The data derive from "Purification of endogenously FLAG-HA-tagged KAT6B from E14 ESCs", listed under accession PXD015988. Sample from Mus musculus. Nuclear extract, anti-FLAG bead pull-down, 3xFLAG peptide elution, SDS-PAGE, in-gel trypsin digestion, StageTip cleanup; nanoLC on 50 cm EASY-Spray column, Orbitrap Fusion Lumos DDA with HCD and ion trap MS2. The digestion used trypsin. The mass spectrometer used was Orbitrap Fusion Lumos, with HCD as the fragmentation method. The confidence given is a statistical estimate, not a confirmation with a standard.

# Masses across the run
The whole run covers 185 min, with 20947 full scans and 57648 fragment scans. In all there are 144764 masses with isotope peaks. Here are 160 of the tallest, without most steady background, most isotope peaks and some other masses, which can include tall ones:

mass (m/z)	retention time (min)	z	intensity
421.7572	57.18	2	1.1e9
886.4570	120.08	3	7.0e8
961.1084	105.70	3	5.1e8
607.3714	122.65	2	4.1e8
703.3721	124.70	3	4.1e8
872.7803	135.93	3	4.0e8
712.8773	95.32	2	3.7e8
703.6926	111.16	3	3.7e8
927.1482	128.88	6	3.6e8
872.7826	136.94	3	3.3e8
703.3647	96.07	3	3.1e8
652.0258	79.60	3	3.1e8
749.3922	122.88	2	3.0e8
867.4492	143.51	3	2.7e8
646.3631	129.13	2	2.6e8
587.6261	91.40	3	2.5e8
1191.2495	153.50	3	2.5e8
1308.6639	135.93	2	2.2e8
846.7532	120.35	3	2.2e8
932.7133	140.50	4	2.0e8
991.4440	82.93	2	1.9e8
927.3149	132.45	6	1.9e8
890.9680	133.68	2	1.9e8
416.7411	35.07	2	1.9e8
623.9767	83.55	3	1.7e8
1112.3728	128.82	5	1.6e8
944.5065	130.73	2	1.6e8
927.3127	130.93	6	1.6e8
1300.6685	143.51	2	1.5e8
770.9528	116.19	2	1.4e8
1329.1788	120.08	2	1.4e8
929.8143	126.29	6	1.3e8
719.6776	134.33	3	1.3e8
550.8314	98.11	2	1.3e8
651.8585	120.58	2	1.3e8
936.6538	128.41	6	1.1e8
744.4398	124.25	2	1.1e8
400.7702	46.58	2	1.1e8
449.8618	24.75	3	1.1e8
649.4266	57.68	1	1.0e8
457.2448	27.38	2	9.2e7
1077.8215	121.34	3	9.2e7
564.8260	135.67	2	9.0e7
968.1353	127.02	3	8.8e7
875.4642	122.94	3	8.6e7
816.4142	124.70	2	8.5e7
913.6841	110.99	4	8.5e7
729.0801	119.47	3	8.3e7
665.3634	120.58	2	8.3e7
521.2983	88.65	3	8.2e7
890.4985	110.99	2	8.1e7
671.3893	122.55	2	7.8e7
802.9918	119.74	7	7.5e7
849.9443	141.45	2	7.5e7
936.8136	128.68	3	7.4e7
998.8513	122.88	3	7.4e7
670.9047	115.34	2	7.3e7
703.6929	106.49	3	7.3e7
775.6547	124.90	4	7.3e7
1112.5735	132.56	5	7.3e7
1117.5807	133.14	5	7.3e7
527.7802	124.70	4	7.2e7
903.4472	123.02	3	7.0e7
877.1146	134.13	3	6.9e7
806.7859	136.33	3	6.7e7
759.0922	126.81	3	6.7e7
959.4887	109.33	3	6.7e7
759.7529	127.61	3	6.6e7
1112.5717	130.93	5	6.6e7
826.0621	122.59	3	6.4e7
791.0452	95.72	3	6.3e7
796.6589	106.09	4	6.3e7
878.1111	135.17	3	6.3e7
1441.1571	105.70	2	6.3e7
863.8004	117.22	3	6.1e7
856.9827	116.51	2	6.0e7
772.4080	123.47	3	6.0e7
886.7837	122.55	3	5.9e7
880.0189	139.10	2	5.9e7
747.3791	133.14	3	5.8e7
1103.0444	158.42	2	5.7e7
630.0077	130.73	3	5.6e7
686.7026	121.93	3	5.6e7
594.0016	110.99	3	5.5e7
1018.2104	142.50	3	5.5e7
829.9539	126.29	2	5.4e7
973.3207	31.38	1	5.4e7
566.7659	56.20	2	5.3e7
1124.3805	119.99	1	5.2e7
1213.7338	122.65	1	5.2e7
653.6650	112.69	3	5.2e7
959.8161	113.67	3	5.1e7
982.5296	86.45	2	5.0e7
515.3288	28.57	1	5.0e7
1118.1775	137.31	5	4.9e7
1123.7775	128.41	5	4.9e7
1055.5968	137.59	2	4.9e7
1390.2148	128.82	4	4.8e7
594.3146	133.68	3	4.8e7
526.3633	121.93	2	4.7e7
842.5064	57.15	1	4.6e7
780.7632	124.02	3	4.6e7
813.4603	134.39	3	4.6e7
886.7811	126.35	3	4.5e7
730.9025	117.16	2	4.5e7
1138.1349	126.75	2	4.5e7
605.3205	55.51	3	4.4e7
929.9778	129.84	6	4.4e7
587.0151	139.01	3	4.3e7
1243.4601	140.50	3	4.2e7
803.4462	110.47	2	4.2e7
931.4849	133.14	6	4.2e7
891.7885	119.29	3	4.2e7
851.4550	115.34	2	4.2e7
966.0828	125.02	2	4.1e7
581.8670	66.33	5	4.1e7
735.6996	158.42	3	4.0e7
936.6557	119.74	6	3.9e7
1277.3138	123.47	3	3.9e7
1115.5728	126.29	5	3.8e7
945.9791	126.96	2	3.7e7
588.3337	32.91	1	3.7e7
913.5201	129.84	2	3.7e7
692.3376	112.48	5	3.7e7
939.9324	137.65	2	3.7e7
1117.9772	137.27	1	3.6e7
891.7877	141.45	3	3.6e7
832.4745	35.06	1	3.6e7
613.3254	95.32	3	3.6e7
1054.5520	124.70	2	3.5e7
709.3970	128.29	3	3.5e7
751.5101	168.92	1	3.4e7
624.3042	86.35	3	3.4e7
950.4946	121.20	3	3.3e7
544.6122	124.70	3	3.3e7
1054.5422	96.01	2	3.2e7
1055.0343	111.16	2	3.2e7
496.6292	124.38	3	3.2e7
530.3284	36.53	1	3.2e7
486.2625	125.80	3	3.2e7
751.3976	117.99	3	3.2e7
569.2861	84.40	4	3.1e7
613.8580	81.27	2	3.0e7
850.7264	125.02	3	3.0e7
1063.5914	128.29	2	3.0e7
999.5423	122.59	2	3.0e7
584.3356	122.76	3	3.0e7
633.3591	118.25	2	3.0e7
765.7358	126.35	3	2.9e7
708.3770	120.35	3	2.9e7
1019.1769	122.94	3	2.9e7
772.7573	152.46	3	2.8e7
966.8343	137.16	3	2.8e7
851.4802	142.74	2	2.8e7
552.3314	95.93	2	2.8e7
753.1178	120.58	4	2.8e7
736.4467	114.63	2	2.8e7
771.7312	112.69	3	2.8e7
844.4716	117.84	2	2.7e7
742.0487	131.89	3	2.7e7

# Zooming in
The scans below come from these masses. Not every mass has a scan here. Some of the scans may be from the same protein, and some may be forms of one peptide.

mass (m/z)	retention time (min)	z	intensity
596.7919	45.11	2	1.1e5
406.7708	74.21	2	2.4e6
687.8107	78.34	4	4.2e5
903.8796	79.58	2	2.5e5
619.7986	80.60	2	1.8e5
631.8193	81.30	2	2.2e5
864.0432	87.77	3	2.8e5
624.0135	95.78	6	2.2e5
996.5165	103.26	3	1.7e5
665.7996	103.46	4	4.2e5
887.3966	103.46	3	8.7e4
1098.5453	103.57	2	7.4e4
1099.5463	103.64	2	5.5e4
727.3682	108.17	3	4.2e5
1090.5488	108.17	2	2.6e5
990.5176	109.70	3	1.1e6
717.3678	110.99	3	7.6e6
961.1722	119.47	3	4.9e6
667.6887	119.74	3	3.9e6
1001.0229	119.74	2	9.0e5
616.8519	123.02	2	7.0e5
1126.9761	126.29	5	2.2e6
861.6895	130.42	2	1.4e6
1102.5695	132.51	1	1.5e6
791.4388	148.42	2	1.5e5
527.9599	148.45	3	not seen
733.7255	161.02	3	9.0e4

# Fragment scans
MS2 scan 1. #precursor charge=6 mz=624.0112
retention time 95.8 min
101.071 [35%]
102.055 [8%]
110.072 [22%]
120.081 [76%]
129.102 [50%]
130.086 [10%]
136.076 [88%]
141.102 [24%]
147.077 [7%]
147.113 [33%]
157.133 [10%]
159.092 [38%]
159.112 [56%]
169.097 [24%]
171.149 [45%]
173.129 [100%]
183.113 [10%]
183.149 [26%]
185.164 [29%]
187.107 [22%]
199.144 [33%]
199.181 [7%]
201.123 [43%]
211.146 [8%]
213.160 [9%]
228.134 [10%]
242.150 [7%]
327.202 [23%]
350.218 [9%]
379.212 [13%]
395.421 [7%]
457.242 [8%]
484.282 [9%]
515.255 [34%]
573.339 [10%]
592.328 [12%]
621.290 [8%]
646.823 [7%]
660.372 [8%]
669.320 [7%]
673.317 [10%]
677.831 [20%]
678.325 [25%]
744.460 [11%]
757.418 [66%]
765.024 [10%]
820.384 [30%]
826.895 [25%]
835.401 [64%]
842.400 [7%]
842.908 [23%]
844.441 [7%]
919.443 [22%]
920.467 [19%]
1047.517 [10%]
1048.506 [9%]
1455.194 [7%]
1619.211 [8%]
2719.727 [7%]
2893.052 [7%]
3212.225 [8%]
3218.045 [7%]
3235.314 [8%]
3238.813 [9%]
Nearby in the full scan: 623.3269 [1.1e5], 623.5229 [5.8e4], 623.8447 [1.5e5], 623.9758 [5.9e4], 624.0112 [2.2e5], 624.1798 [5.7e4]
Fragment assignments:
  102.06 Imm-E
  110.07 Imm-H
  120.08 Imm-F
  129.10 y_1-H2O
  130.09 y_1-NH3
  136.08 Imm-Y
  147.11 y_1
  185.16 a_2
  213.16 b_2
  242.15 int AVA
  350.22 b_3
  379.21 y_7++
  484.28 y_9++
  573.34 y_5
  660.37 y_6
  757.42 y_7
Best hit: LVHINTTALLEHPEYKGPFLPASAVAPIPSPSNKK isolated at M+2
Posterior probability: 40%
Not ruled out: LVHIN(+0.98)TTALLEHPEYKGPFLPASAVAPIPSPSNKK isolated at M+1 [20%]
A deamidated peptide is hard to tell from a heavier isotope of the unmodified one.

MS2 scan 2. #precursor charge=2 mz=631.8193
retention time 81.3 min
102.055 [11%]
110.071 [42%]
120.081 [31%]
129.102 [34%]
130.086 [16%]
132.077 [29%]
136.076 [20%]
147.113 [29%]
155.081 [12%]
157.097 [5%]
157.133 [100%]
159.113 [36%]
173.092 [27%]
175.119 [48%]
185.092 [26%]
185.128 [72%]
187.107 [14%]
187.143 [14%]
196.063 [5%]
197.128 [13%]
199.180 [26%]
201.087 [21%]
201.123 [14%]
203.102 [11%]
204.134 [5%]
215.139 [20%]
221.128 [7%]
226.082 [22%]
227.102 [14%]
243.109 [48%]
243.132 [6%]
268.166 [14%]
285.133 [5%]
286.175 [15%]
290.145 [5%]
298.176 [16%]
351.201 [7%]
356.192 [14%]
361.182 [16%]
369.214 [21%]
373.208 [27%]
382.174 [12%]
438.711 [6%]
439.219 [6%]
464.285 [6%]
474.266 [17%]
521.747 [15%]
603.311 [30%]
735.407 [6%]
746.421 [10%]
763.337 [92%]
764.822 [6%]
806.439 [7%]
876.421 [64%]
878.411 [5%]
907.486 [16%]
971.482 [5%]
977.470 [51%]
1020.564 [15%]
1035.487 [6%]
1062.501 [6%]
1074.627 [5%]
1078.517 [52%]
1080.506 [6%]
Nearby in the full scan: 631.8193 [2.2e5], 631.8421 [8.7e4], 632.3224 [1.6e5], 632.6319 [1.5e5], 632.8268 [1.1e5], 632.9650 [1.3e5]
Fragment assignments:
  102.06 Imm-E
  157.13 a_2
  175.12 y_1
  185.09 int TT-H2O
  185.13 b_2
  187.14 int LT-CO
  197.13 int LT-H2O
  203.10 int TT
  215.14 int LT
  243.13 int EL
  268.17 b_3-H2O
  286.18 b_3
  290.15 y_2
  361.18 y_3
  369.21 b_4-H2O
  382.17 y_6++
  438.71 y_7++
  474.27 y_4
  603.31 y_5
  763.34 y_6
  876.42 y_7
  977.47 y_8
  1078.52 y_9
Best hit: ALTTLC(+57.02)ELADR
Posterior probability: 90%
Probable co-eluting peptide: NQLTAMSSVLAK (2+, m/z 631.84): y_1 147.11, b_2 243.11, b_3 356.19, y_7 735.41, y_8 806.44, y_9 907.49

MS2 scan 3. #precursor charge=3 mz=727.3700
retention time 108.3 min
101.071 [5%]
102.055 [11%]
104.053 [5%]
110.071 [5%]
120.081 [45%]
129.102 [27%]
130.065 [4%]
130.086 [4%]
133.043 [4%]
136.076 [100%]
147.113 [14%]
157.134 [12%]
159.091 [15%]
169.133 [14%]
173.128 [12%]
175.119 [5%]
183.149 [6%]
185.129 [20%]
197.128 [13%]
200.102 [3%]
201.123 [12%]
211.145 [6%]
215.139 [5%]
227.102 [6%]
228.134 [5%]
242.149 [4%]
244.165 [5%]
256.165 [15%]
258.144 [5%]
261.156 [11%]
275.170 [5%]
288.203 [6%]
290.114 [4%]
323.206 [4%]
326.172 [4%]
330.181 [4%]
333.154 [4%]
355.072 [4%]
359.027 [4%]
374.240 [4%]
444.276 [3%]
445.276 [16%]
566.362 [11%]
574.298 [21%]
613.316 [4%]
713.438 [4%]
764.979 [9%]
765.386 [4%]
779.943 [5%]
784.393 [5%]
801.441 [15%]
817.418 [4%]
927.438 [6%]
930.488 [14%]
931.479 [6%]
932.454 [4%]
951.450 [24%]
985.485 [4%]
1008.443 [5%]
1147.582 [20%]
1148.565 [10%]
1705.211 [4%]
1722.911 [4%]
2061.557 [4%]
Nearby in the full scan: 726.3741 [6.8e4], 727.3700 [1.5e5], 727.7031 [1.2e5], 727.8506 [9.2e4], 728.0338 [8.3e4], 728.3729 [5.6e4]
Fragment assignments:
  101.07 Imm-Q
  102.06 Imm-E
  104.05 Imm-M
  129.10 y_1-H2O
  130.09 y_1-NH3
  136.08 Imm-Y
  147.11 y_1
  157.13 a_2
  185.13 b_2
  256.17 b_3
  258.14 y_2-NH3
  275.17 y_2
  374.24 y_3
  445.28 y_4
  801.44 y_7
  930.49 y_8
Best hit: ALALANSDSMYIENLEAVQK
Posterior probability: 90%

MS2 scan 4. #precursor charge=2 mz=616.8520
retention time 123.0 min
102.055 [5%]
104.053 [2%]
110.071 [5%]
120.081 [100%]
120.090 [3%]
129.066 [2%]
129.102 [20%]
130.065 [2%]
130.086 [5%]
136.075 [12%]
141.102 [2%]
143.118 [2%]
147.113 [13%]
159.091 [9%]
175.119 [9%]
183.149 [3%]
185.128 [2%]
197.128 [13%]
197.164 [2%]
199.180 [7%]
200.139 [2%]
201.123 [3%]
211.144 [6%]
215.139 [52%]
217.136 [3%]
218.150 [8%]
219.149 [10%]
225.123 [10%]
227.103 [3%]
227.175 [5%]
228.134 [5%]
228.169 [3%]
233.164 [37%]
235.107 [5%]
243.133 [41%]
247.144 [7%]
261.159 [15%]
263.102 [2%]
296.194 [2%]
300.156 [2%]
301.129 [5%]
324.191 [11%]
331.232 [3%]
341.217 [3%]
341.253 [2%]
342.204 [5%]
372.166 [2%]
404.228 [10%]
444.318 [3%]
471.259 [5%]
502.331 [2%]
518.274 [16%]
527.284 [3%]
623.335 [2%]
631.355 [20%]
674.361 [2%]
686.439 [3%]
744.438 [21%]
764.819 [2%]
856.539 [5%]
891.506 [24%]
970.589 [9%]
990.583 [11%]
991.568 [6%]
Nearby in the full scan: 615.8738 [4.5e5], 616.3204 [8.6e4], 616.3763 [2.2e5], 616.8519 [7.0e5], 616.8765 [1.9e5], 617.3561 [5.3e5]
Fragment assignments:
  102.06 a_1
  120.08 Imm-F
  129.10 y_1-H2O
  130.09 y_1-NH3
  147.11 y_1
  159.09 Imm-W
  199.18 int LI-CO
  200.14 y_2-H2O
  201.12 y_2-NH3
  215.14 a_2
  218.15 y_2
  219.15 int VF-CO
  225.12 b_2-H2O
  227.18 int LI
  228.13 int IN
  243.13 b_2
  247.14 int VF
  301.13 int NW
  324.19 b_3-H2O
  341.22 int LIN
  342.20 b_3
  372.17 int NWA
  404.23 y_3
  471.26 b_4-H2O
  518.27 y_4
  631.36 y_5
  744.44 y_6
  891.51 y_7
  990.58 y_8
Best hit: ELVFLINWAK
Posterior probability: 99%
Probable co-eluting peptide: FLNGLEILLAK (2+, m/z 615.87): b_2 261.16, y_3 331.23, y_4 444.32, y_6 686.44, y_9 970.59

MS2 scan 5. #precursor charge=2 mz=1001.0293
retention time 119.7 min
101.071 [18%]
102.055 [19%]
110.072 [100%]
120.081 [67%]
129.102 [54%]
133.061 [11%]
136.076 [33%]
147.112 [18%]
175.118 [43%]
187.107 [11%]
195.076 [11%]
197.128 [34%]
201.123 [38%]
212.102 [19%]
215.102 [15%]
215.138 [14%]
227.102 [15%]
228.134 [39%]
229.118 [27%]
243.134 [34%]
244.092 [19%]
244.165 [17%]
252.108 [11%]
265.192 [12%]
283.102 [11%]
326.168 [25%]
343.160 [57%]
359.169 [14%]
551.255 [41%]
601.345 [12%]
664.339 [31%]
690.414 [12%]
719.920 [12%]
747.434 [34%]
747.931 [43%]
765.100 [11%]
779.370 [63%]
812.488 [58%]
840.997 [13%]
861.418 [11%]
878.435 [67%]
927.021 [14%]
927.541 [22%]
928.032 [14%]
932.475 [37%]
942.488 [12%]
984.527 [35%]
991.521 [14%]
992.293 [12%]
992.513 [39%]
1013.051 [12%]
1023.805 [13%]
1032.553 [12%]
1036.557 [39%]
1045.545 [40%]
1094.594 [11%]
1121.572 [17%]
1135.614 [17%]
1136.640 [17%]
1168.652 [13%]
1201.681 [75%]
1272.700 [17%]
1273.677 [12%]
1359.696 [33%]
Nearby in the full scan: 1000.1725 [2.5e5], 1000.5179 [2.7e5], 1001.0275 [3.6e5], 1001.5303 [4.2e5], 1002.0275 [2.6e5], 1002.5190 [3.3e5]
Fragment assignments:
  101.07 Imm-Q
  110.07 Imm-H
  120.08 Imm-F
  175.12 y_1
  228.13 b_2
  343.16 b_3
  942.49 y_17-H2O++
  992.51 prec-NH3++
  1036.56 y_9
  1135.61 y_10
  1272.70 y_11
Best hit: VQDVSLSHVC(+57.02)SVLLAFAR
Posterior probability: 90%

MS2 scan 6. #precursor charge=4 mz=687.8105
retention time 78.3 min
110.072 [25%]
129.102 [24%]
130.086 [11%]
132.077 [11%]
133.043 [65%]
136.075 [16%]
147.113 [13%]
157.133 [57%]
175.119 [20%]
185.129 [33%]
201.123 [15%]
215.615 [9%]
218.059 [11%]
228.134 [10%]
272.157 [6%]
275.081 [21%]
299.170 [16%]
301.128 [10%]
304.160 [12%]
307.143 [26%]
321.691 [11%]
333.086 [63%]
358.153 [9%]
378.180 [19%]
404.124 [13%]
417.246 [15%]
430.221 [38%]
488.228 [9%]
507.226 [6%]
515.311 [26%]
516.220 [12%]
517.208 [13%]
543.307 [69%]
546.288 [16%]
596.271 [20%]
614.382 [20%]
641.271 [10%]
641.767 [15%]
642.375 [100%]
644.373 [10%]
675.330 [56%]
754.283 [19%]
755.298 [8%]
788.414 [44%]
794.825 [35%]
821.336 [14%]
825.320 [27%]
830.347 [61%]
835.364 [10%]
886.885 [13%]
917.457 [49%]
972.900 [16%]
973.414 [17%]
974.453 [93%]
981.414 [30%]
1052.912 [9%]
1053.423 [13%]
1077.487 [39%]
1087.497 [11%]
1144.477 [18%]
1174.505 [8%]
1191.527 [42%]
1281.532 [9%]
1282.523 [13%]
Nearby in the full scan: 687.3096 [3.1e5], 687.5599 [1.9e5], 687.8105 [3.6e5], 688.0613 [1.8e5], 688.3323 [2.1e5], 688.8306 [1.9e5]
Fragment assignments:
  110.07 Imm-H
  129.10 y_1-H2O
  130.09 y_1-NH3
  133.04 Imm-C(cam)
  136.08 Imm-Y
  147.11 y_1
  157.13 int IA-CO
  185.13 int IA
  215.62 b_3++
  218.06 int C(+57.02)G
  228.13 int GVA
  272.16 b_4++
  301.13 int YH
  307.14 y_2
  321.69 b_5++
  333.09 int C(+57.02)GD
  358.15 int GYH
  378.18 y_3
  430.22 b_3
  507.23 y_4
  515.31 a_4
  543.31 b_4
  614.38 a_5
  641.27 y_11++
  641.77 y_11++ isotope
  642.38 b_5
  754.28 y_6
  794.83 y_14++
  821.34 y_15-H2O++
  825.32 y_7
  830.35 y_15++
  886.89 y_16++
  974.45 b_8
  981.41 y_9
  1144.48 y_10
  1281.53 y_11
Best hit: RLC(+57.02)LVC(+57.02)GDIASGYHYGVASC(+57.02)EAC(+57.02)K isolated at M+2
Posterior probability: 99%

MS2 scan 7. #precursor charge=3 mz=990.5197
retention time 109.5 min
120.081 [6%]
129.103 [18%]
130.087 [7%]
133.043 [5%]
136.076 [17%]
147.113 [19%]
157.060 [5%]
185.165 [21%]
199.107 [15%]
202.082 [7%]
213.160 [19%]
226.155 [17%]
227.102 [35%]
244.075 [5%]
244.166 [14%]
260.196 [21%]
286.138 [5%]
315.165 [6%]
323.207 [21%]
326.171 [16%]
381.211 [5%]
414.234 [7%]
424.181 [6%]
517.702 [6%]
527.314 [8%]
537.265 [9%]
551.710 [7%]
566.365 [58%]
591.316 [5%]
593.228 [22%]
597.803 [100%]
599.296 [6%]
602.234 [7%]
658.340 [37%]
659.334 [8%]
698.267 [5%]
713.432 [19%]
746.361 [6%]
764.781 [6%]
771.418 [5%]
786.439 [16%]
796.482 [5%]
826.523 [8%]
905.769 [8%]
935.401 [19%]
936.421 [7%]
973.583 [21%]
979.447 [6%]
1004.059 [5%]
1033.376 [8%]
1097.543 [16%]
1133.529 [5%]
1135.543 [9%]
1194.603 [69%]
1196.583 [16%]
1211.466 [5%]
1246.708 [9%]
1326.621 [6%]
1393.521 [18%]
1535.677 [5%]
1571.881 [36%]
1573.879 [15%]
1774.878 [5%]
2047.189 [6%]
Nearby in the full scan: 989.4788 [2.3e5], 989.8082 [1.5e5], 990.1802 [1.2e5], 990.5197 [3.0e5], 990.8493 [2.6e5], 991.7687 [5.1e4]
Fragment assignments:
  129.10 y_1-H2O
  130.09 y_1-NH3
  136.08 Imm-Y
  147.11 y_1
  185.17 a_2
  213.16 b_2
  260.20 y_2
  286.14 int GVE
  315.17 int SNL
  326.17 int DIP
  414.23 b_4
  424.18 int PPND
  527.31 b_5
  537.27 int PPNDI
  597.80 y_11++
  658.34 y_6
  771.42 y_7
  1097.54 y_10
  1194.60 y_11
Best hit: IVSNLLGVEQDKLYAMPPNDIPEGDIK isolated at M+1
Posterior probability: 90%

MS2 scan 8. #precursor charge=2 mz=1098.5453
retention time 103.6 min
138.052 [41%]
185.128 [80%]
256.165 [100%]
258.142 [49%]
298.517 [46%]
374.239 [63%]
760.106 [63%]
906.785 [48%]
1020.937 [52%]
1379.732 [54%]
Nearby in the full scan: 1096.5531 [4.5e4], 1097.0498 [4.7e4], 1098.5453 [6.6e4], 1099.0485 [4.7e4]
Relative to scan 3, this peptide measures about 15.99 Da heavier. Recurring here: scan 3's b_2, b_3 and y_3.
Fragment assignments:
  185.13 b_2
  256.17 b_3
  258.14 y_2-NH3
  374.24 y_3
Best hit: ALALANSDSM(+15.99)YIENLEAVQK
Posterior probability: 60%

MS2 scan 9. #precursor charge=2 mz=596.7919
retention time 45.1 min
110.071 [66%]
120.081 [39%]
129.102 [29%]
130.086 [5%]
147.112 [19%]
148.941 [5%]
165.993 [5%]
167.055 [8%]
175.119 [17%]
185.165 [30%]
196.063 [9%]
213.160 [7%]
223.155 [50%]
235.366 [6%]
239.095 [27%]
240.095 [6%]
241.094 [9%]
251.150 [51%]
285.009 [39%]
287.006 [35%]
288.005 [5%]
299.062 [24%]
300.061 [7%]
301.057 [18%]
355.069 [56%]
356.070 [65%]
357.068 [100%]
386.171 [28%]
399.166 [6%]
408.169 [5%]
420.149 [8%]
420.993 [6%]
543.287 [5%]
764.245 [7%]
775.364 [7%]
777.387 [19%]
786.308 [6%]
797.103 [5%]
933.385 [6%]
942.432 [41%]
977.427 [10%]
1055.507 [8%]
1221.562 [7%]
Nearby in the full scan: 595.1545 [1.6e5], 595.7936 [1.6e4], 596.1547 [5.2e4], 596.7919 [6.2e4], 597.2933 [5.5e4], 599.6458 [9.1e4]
Fragment assignments:
  110.07 Imm-H
  120.08 Imm-F
  129.10 y_1-H2O
  130.09 y_1-NH3
  147.11 y_1
  223.16 a_2
  251.15 b_2
  786.31 b_8
  933.39 b_9
  942.43 y_9
  1055.51 y_10
Best hit: HLGSSC(+57.02)GSFIK
Posterior probability: 99%

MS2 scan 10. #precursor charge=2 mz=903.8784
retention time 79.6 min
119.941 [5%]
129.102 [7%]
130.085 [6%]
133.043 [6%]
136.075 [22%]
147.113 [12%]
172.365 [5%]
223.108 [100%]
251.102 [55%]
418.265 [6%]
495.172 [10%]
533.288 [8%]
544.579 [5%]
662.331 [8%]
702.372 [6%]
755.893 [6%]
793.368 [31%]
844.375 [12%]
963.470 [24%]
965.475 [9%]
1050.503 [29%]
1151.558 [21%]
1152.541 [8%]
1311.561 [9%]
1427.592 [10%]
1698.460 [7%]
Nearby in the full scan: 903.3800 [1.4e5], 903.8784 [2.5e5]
Fragment assignments:
  129.10 y_1-H2O
  130.09 y_1-NH3
  133.04 Imm-C(cam)
  136.08 Imm-Y
  147.11 y_1
  223.11 a_2
  251.10 b_2
  418.27 y_4
  495.17 b_4
  533.29 y_5
  662.33 y_6
  793.37 y_7
  963.47 y_9
  1050.50 y_10
  1151.56 y_11
  1311.56 y_12
Best hit: SYEDC(+57.02)TSGIMEDSAIK isolated at M+1
Posterior probability: 99%

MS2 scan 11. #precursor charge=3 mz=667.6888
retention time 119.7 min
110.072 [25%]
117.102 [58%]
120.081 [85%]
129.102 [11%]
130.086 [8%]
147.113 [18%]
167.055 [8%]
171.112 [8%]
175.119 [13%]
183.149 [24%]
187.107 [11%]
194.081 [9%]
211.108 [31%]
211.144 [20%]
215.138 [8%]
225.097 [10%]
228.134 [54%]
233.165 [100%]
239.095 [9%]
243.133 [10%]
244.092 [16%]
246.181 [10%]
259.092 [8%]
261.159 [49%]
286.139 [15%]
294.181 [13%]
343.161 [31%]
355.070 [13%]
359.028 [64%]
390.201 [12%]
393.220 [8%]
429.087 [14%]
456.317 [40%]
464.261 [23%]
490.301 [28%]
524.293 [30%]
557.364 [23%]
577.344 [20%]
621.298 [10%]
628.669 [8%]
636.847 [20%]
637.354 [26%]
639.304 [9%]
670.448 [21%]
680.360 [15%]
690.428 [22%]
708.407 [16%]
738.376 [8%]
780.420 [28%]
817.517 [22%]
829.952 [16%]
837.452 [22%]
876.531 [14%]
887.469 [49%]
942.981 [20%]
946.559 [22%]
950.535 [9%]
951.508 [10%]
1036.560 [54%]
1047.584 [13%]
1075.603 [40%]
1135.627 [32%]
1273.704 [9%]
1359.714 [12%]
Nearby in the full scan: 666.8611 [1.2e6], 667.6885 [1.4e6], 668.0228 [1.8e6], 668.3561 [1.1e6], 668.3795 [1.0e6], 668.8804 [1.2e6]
Same neutral mass as scan 5, in a different charge state and at about the same time. Shared peaks include that scan's b_2, b_3, y_1, y_9 and y_10.
Fragment assignments:
  110.07 Imm-H
  120.08 Imm-F
  175.12 y_1
  211.11 b_2-NH3
  228.13 b_2
  343.16 b_3
  393.22 y_3
  464.26 y_4
  577.34 y_5
  636.85 y_11++
  637.35 y_11++ isotope
  680.36 y_12++
  690.43 y_6
  780.42 y_14++
  829.95 y_15++
  876.53 y_8
  887.47 y_16++
  942.98 y_17-NH3++
  1036.56 y_9
  1135.63 y_10
  1359.71 y_12
Best hit: VQDVSLSHVC(+57.02)SVLLAFAR
Posterior probability: 99%

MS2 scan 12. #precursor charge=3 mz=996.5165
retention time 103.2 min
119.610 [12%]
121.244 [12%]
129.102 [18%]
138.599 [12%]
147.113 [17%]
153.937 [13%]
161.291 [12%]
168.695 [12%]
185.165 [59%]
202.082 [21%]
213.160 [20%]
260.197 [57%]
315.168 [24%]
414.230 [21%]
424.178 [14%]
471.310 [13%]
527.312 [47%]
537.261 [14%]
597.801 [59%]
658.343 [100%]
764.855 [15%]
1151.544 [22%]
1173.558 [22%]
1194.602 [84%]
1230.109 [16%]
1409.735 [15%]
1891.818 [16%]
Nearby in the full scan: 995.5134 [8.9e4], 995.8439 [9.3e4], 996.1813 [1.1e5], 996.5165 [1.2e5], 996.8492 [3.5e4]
Fragment assignments:
  129.10 y_1-H2O
  147.11 y_1
  185.17 a_2
  202.08 int SN
  213.16 b_2
  260.20 y_2
  315.17 int SNL
  414.23 b_4
  527.31 b_5
  597.80 y_11++
  658.34 y_6
  1173.56 y_21++
  1194.60 y_11
  1230.11 y_22++
Best hit: IVSNLLGVEQ(+0.98)DKLYAM(+15.99)PPNDIPEGDIK isolated at M+2
Posterior probability: 50%
Not ruled out: IVSNLLGVEQDKLYAM(+15.99)PPNDIPEGDIK isolated at M+3 [40%]
A deamidated peptide is hard to tell from a heavier isotope of the unmodified one.

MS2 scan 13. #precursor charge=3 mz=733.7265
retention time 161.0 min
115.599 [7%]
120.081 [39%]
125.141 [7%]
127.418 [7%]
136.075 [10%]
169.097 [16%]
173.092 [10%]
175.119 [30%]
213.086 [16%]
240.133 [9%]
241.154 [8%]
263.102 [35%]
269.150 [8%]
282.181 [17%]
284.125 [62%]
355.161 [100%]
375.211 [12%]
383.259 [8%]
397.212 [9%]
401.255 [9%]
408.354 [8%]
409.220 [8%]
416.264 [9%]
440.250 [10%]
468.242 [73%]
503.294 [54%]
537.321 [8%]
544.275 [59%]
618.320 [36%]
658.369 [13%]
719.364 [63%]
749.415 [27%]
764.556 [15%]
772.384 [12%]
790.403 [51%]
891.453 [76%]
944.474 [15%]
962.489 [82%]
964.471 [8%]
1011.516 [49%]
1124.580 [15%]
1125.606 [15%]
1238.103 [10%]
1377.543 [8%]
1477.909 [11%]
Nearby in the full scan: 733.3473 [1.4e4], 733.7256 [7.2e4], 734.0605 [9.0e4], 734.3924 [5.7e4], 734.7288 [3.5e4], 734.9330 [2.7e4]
Fragment assignments:
  120.08 Imm-F
  169.10 int PA
  173.09 int AT
  175.12 y_1
  213.09 b_2
  240.13 int PAA
  263.10 int FD
  282.18 int ALP
  284.13 b_3
  355.16 b_4
  416.26 y_3
  440.25 a_5
  468.24 b_5
  503.29 y_4
  544.28 int PALFD
  618.32 y_5
  719.36 y_6
  749.42 b_8
  772.38 y_7-H2O
  790.40 y_7
  891.45 y_8
  944.47 y_9-H2O
  962.49 y_9
  1011.52 b_10
  1124.58 b_11
Best hit: DPAALPALFDLLATATDSQIR
Posterior probability: 99%

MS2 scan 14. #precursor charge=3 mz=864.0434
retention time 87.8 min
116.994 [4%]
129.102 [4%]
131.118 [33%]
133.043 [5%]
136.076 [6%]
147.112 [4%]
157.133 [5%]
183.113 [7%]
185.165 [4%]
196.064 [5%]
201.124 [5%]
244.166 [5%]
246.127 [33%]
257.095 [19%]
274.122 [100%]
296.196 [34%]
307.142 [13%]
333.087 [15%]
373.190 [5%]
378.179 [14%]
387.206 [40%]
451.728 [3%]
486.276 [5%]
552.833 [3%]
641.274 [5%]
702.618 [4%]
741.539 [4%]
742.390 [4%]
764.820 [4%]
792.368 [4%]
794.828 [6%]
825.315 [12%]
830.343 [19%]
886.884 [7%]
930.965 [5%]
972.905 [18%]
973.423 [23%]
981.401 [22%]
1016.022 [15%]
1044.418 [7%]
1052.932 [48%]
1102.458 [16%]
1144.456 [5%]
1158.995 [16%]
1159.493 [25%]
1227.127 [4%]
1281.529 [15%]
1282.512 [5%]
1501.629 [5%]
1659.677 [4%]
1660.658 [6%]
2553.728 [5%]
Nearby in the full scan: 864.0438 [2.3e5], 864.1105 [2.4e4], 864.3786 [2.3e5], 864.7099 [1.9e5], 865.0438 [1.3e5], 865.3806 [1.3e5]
Fragment assignments:
  129.10 y_1-H2O
  133.04 Imm-C(cam)
  136.08 Imm-Y
  147.11 y_1
  246.13 a_2
  274.12 b_2
  307.14 y_2
  333.09 int C(+57.02)GD
  373.19 int C(+57.02)LV
  378.18 y_3
  387.21 b_3
  486.28 b_4
  641.27 y_11++
  794.83 y_14++
  825.32 y_7
  830.34 y_15++
  886.88 y_16++
  972.91 y_18++
  981.40 y_9
  1044.42 y_19-NH3++
  1052.93 y_19++
  1102.46 y_20++
  1144.46 y_10
  1159.00 y_21++
  1159.49 y_21++ isotope
  1281.53 y_11
  1501.63 y_13
  1659.68 y_15
Best hit: LC(+57.02)LVC(+57.02)GDIASGYHYGVASC(+57.02)EAC(+57.02)K
Posterior probability: 99%

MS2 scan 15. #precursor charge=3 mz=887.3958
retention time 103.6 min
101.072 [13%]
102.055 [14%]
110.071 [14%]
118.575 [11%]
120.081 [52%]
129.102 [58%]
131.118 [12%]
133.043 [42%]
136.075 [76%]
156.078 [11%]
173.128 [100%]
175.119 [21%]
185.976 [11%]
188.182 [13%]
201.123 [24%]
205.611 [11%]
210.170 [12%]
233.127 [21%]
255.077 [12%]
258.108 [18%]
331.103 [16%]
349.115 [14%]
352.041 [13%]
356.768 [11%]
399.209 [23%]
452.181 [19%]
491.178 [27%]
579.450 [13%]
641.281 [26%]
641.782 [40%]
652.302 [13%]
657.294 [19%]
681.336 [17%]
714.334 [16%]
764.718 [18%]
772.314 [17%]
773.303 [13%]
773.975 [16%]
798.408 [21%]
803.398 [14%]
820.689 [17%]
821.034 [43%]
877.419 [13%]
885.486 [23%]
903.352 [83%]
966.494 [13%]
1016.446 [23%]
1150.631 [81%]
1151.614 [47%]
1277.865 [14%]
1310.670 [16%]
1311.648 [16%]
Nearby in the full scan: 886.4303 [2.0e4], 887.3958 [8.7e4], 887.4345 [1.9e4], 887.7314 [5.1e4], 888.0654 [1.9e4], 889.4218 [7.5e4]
Fragment assignments:
  102.06 Imm-E
  110.07 Imm-H
  136.08 Imm-Y
  173.13 a_2
  175.12 y_1
  201.12 b_2
  399.21 y_3
  452.18 y_7++
  491.18 int PYDD
  657.29 y_5
  772.31 y_6
  820.69 y_20+++
  903.35 y_7
  1016.45 y_8
Best hit: SLPYDDKLAYAEDYIMDEEHSR
Posterior probability: 90%

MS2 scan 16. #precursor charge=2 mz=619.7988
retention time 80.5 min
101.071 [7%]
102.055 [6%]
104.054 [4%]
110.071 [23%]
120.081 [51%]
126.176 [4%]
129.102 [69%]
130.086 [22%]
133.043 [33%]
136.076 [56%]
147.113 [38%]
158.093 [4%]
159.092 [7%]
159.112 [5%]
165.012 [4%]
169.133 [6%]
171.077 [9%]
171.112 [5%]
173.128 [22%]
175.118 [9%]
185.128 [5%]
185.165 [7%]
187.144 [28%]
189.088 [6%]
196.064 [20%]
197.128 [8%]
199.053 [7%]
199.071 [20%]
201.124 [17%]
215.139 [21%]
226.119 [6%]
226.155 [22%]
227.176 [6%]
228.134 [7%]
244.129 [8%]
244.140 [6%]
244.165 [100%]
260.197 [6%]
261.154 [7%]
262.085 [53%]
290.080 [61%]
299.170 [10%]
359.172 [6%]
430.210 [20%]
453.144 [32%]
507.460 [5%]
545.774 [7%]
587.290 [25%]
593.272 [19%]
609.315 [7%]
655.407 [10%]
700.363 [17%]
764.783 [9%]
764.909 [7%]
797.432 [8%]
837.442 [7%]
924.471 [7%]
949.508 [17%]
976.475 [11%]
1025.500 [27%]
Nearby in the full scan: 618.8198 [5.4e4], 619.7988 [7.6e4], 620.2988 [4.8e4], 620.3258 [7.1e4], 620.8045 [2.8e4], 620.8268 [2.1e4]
Fragment assignments:
  102.06 Imm-E
  104.05 Imm-M
  129.10 y_1-H2O
  130.09 y_1-NH3
  133.04 a_1
  136.08 Imm-Y
  147.11 y_1
  185.13 int AI
  226.16 y_2-H2O
  228.13 int LN
  244.17 y_2
  262.09 a_2
  290.08 b_2
  299.17 int LNA
  359.17 int MLN
  430.21 int MLNA
  453.14 b_3
  655.41 y_6
  949.51 y_8
Best hit: C(+57.02)EYMLNAIPK
Posterior probability: 99%

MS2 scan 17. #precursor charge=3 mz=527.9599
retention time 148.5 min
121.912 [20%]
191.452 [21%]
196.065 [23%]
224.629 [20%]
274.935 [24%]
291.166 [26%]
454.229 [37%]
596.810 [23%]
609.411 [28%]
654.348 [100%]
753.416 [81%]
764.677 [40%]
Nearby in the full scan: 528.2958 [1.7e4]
Fragment assignments:
  291.17 y_3
  454.23 y_4
  654.35 y_6
  753.42 y_7
Best hit: SSDIISLLVSIYGSK
Posterior probability: 90%

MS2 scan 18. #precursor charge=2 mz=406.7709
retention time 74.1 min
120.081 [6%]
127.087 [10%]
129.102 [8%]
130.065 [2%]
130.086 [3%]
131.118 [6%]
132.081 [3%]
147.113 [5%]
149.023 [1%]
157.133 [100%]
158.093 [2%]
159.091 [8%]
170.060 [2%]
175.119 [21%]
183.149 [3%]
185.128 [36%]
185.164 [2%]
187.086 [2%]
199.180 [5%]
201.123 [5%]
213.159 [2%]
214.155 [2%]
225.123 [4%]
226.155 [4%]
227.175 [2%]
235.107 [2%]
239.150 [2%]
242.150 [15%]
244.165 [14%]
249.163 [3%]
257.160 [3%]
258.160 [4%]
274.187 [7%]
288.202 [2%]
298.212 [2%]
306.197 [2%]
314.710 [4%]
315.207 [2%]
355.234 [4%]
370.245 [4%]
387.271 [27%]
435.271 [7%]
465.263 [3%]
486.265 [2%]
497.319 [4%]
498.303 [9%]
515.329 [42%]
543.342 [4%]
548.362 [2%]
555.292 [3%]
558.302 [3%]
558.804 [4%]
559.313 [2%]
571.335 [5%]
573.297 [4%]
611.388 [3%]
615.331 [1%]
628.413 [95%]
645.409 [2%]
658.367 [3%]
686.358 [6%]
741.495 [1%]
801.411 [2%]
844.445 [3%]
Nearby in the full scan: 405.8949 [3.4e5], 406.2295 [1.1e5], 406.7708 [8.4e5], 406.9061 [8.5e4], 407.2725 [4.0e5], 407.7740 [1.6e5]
Fragment assignments:
  157.13 a_2
  158.09 y_1-NH3
  175.12 y_1
  185.13 b_2
  185.16 int LV-CO
  199.18 int IL-CO
  213.16 int LV
  214.16 int LQ-CO
  227.18 int IL
  242.15 int LQ
  257.16 y_2-NH3
  274.19 y_2
  298.21 b_3
  306.20 y_5-NH3++
  314.71 y_5++
  355.23 int ILQ
  370.25 y_3-NH3
  387.27 y_3
  497.32 y_4-H2O
  498.30 y_4-NH3
  515.33 y_4
  611.39 y_5-NH3
  628.41 y_5
  741.50 y_6
Best hit: AILQLVR
Posterior probability: 95%
Not ruled out: ALLQLVR [5%]
The sequence fits with Ile and with Leu.
Probable co-eluting peptide: SRELSPLFLR (3+, m/z 406.57): y_2 288.20, y_3 435.27, b_4 486.27, b_5 573.30, y_5 645.41

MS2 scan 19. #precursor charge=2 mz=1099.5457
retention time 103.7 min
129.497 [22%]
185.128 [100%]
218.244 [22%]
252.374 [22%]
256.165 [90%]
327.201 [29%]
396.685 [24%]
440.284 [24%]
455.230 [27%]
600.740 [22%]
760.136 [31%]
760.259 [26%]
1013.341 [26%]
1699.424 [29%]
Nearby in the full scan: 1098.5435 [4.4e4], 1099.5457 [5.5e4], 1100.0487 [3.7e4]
Fragment assignments:
  185.13 b_2
  256.17 b_3
  440.28 b_5
Best hit: ALALANSDSM(+15.99)YIENLEAVQK isolated at M+2
Posterior probability: 55%

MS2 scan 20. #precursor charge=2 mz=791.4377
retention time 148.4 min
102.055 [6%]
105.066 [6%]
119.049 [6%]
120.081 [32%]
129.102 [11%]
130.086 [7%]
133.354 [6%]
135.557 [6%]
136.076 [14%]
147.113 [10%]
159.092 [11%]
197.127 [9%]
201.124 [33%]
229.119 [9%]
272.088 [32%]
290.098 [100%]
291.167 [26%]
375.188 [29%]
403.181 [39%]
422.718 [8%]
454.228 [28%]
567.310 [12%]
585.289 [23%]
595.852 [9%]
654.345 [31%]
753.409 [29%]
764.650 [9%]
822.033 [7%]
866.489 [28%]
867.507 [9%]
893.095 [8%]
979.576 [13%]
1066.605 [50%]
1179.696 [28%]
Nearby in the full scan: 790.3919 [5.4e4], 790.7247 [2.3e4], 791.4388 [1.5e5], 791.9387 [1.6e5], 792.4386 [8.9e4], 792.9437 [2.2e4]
Same neutral mass as scan 17, at another charge and at about the same time. Recurring here: scan 17's y_3, y_4, y_6 and y_7.
Fragment assignments:
  129.10 y_1-H2O
  130.09 y_1-NH3
  136.08 Imm-Y
  147.11 y_1
  201.12 int IS
  229.12 int DI
  272.09 b_3-H2O
  290.10 b_3
  291.17 y_3
  375.19 a_4
  403.18 b_4
  454.23 y_4
  567.31 y_5
  585.29 b_6-H2O
  654.35 y_6
  753.41 y_7
  866.49 y_8
  979.58 y_9
  1066.61 y_10
  1179.70 y_11
Best hit: SSDIISLLVSIYGSK
Posterior probability: 99%

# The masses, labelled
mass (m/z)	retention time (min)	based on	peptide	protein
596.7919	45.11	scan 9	HLGSSC(+57.02)GSFIK	Esrrb
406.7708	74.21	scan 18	AILQLVR	Esrrb (or a close relative)
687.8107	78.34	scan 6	RLC(+57.02)LVC(+57.02)GDIASGYHYGVASC(+57.02)EAC(+57.02)K isolated at M+2	Esrrb (or a close relative)
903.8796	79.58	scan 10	SYEDC(+57.02)TSGIMEDSAIK isolated at M+1	Esrrb
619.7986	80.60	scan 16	C(+57.02)EYMLNAIPK	Esrrb
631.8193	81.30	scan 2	ALTTLC(+57.02)ELADR	Esrrb
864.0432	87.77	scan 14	LC(+57.02)LVC(+57.02)GDIASGYHYGVASC(+57.02)EAC(+57.02)K	Esrrb (or a close relative)
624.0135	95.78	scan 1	LVHINTTALLEHPEYKGPFLPASAVAPIPSPSNKK isolated at M+2 (only a guess)	Tbrg4, if the peptide is right
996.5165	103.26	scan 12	IVSNLLGVEQ(+0.98)DKLYAM(+15.99)PPNDIPEGDIK isolated at M+2 (uncertain)	Esrrb
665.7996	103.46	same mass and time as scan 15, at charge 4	SLPYDDKLAYAEDYIMDEEHSR	Esrrb
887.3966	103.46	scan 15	SLPYDDKLAYAEDYIMDEEHSR	Esrrb
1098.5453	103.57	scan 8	ALALANSDSM(+15.99)YIENLEAVQK (uncertain)	Esrrb, if the peptide is right
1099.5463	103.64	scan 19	ALALANSDSM(+15.99)YIENLEAVQK isolated at M+2 (uncertain)	Esrrb, if the peptide is right
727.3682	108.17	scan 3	ALALANSDSMYIENLEAVQK	Esrrb
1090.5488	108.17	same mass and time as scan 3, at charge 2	ALALANSDSMYIENLEAVQK	Esrrb
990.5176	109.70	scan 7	IVSNLLGVEQDKLYAMPPNDIPEGDIK isolated at M+1	Esrrb
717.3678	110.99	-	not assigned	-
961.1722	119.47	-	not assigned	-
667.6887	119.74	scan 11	VQDVSLSHVC(+57.02)SVLLAFAR	Tbrg4
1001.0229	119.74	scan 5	VQDVSLSHVC(+57.02)SVLLAFAR	Tbrg4
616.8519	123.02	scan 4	ELVFLINWAK	Esrrb
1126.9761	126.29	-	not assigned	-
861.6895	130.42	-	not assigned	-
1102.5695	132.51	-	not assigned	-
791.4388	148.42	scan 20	SSDIISLLVSIYGSK	Anapc2
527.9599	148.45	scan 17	SSDIISLLVSIYGSK	Anapc2
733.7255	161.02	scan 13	DPAALPALFDLLATATDSQIR	Ipo4

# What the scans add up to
- Scans 2, 3, 4, 6, 7, 9, 10, 12, 14, 15, 16 and 18: 11 peptides of Steroid hormone receptor ERR2 (Esrrb, Q61539). These scans cover residues 7-17, 75-124, 212-259, 292-313, 323-329 and 346-365 of its 433 residues. 3 of the peptides could also come from a close relative. Scans 8 and 19 may belong here too.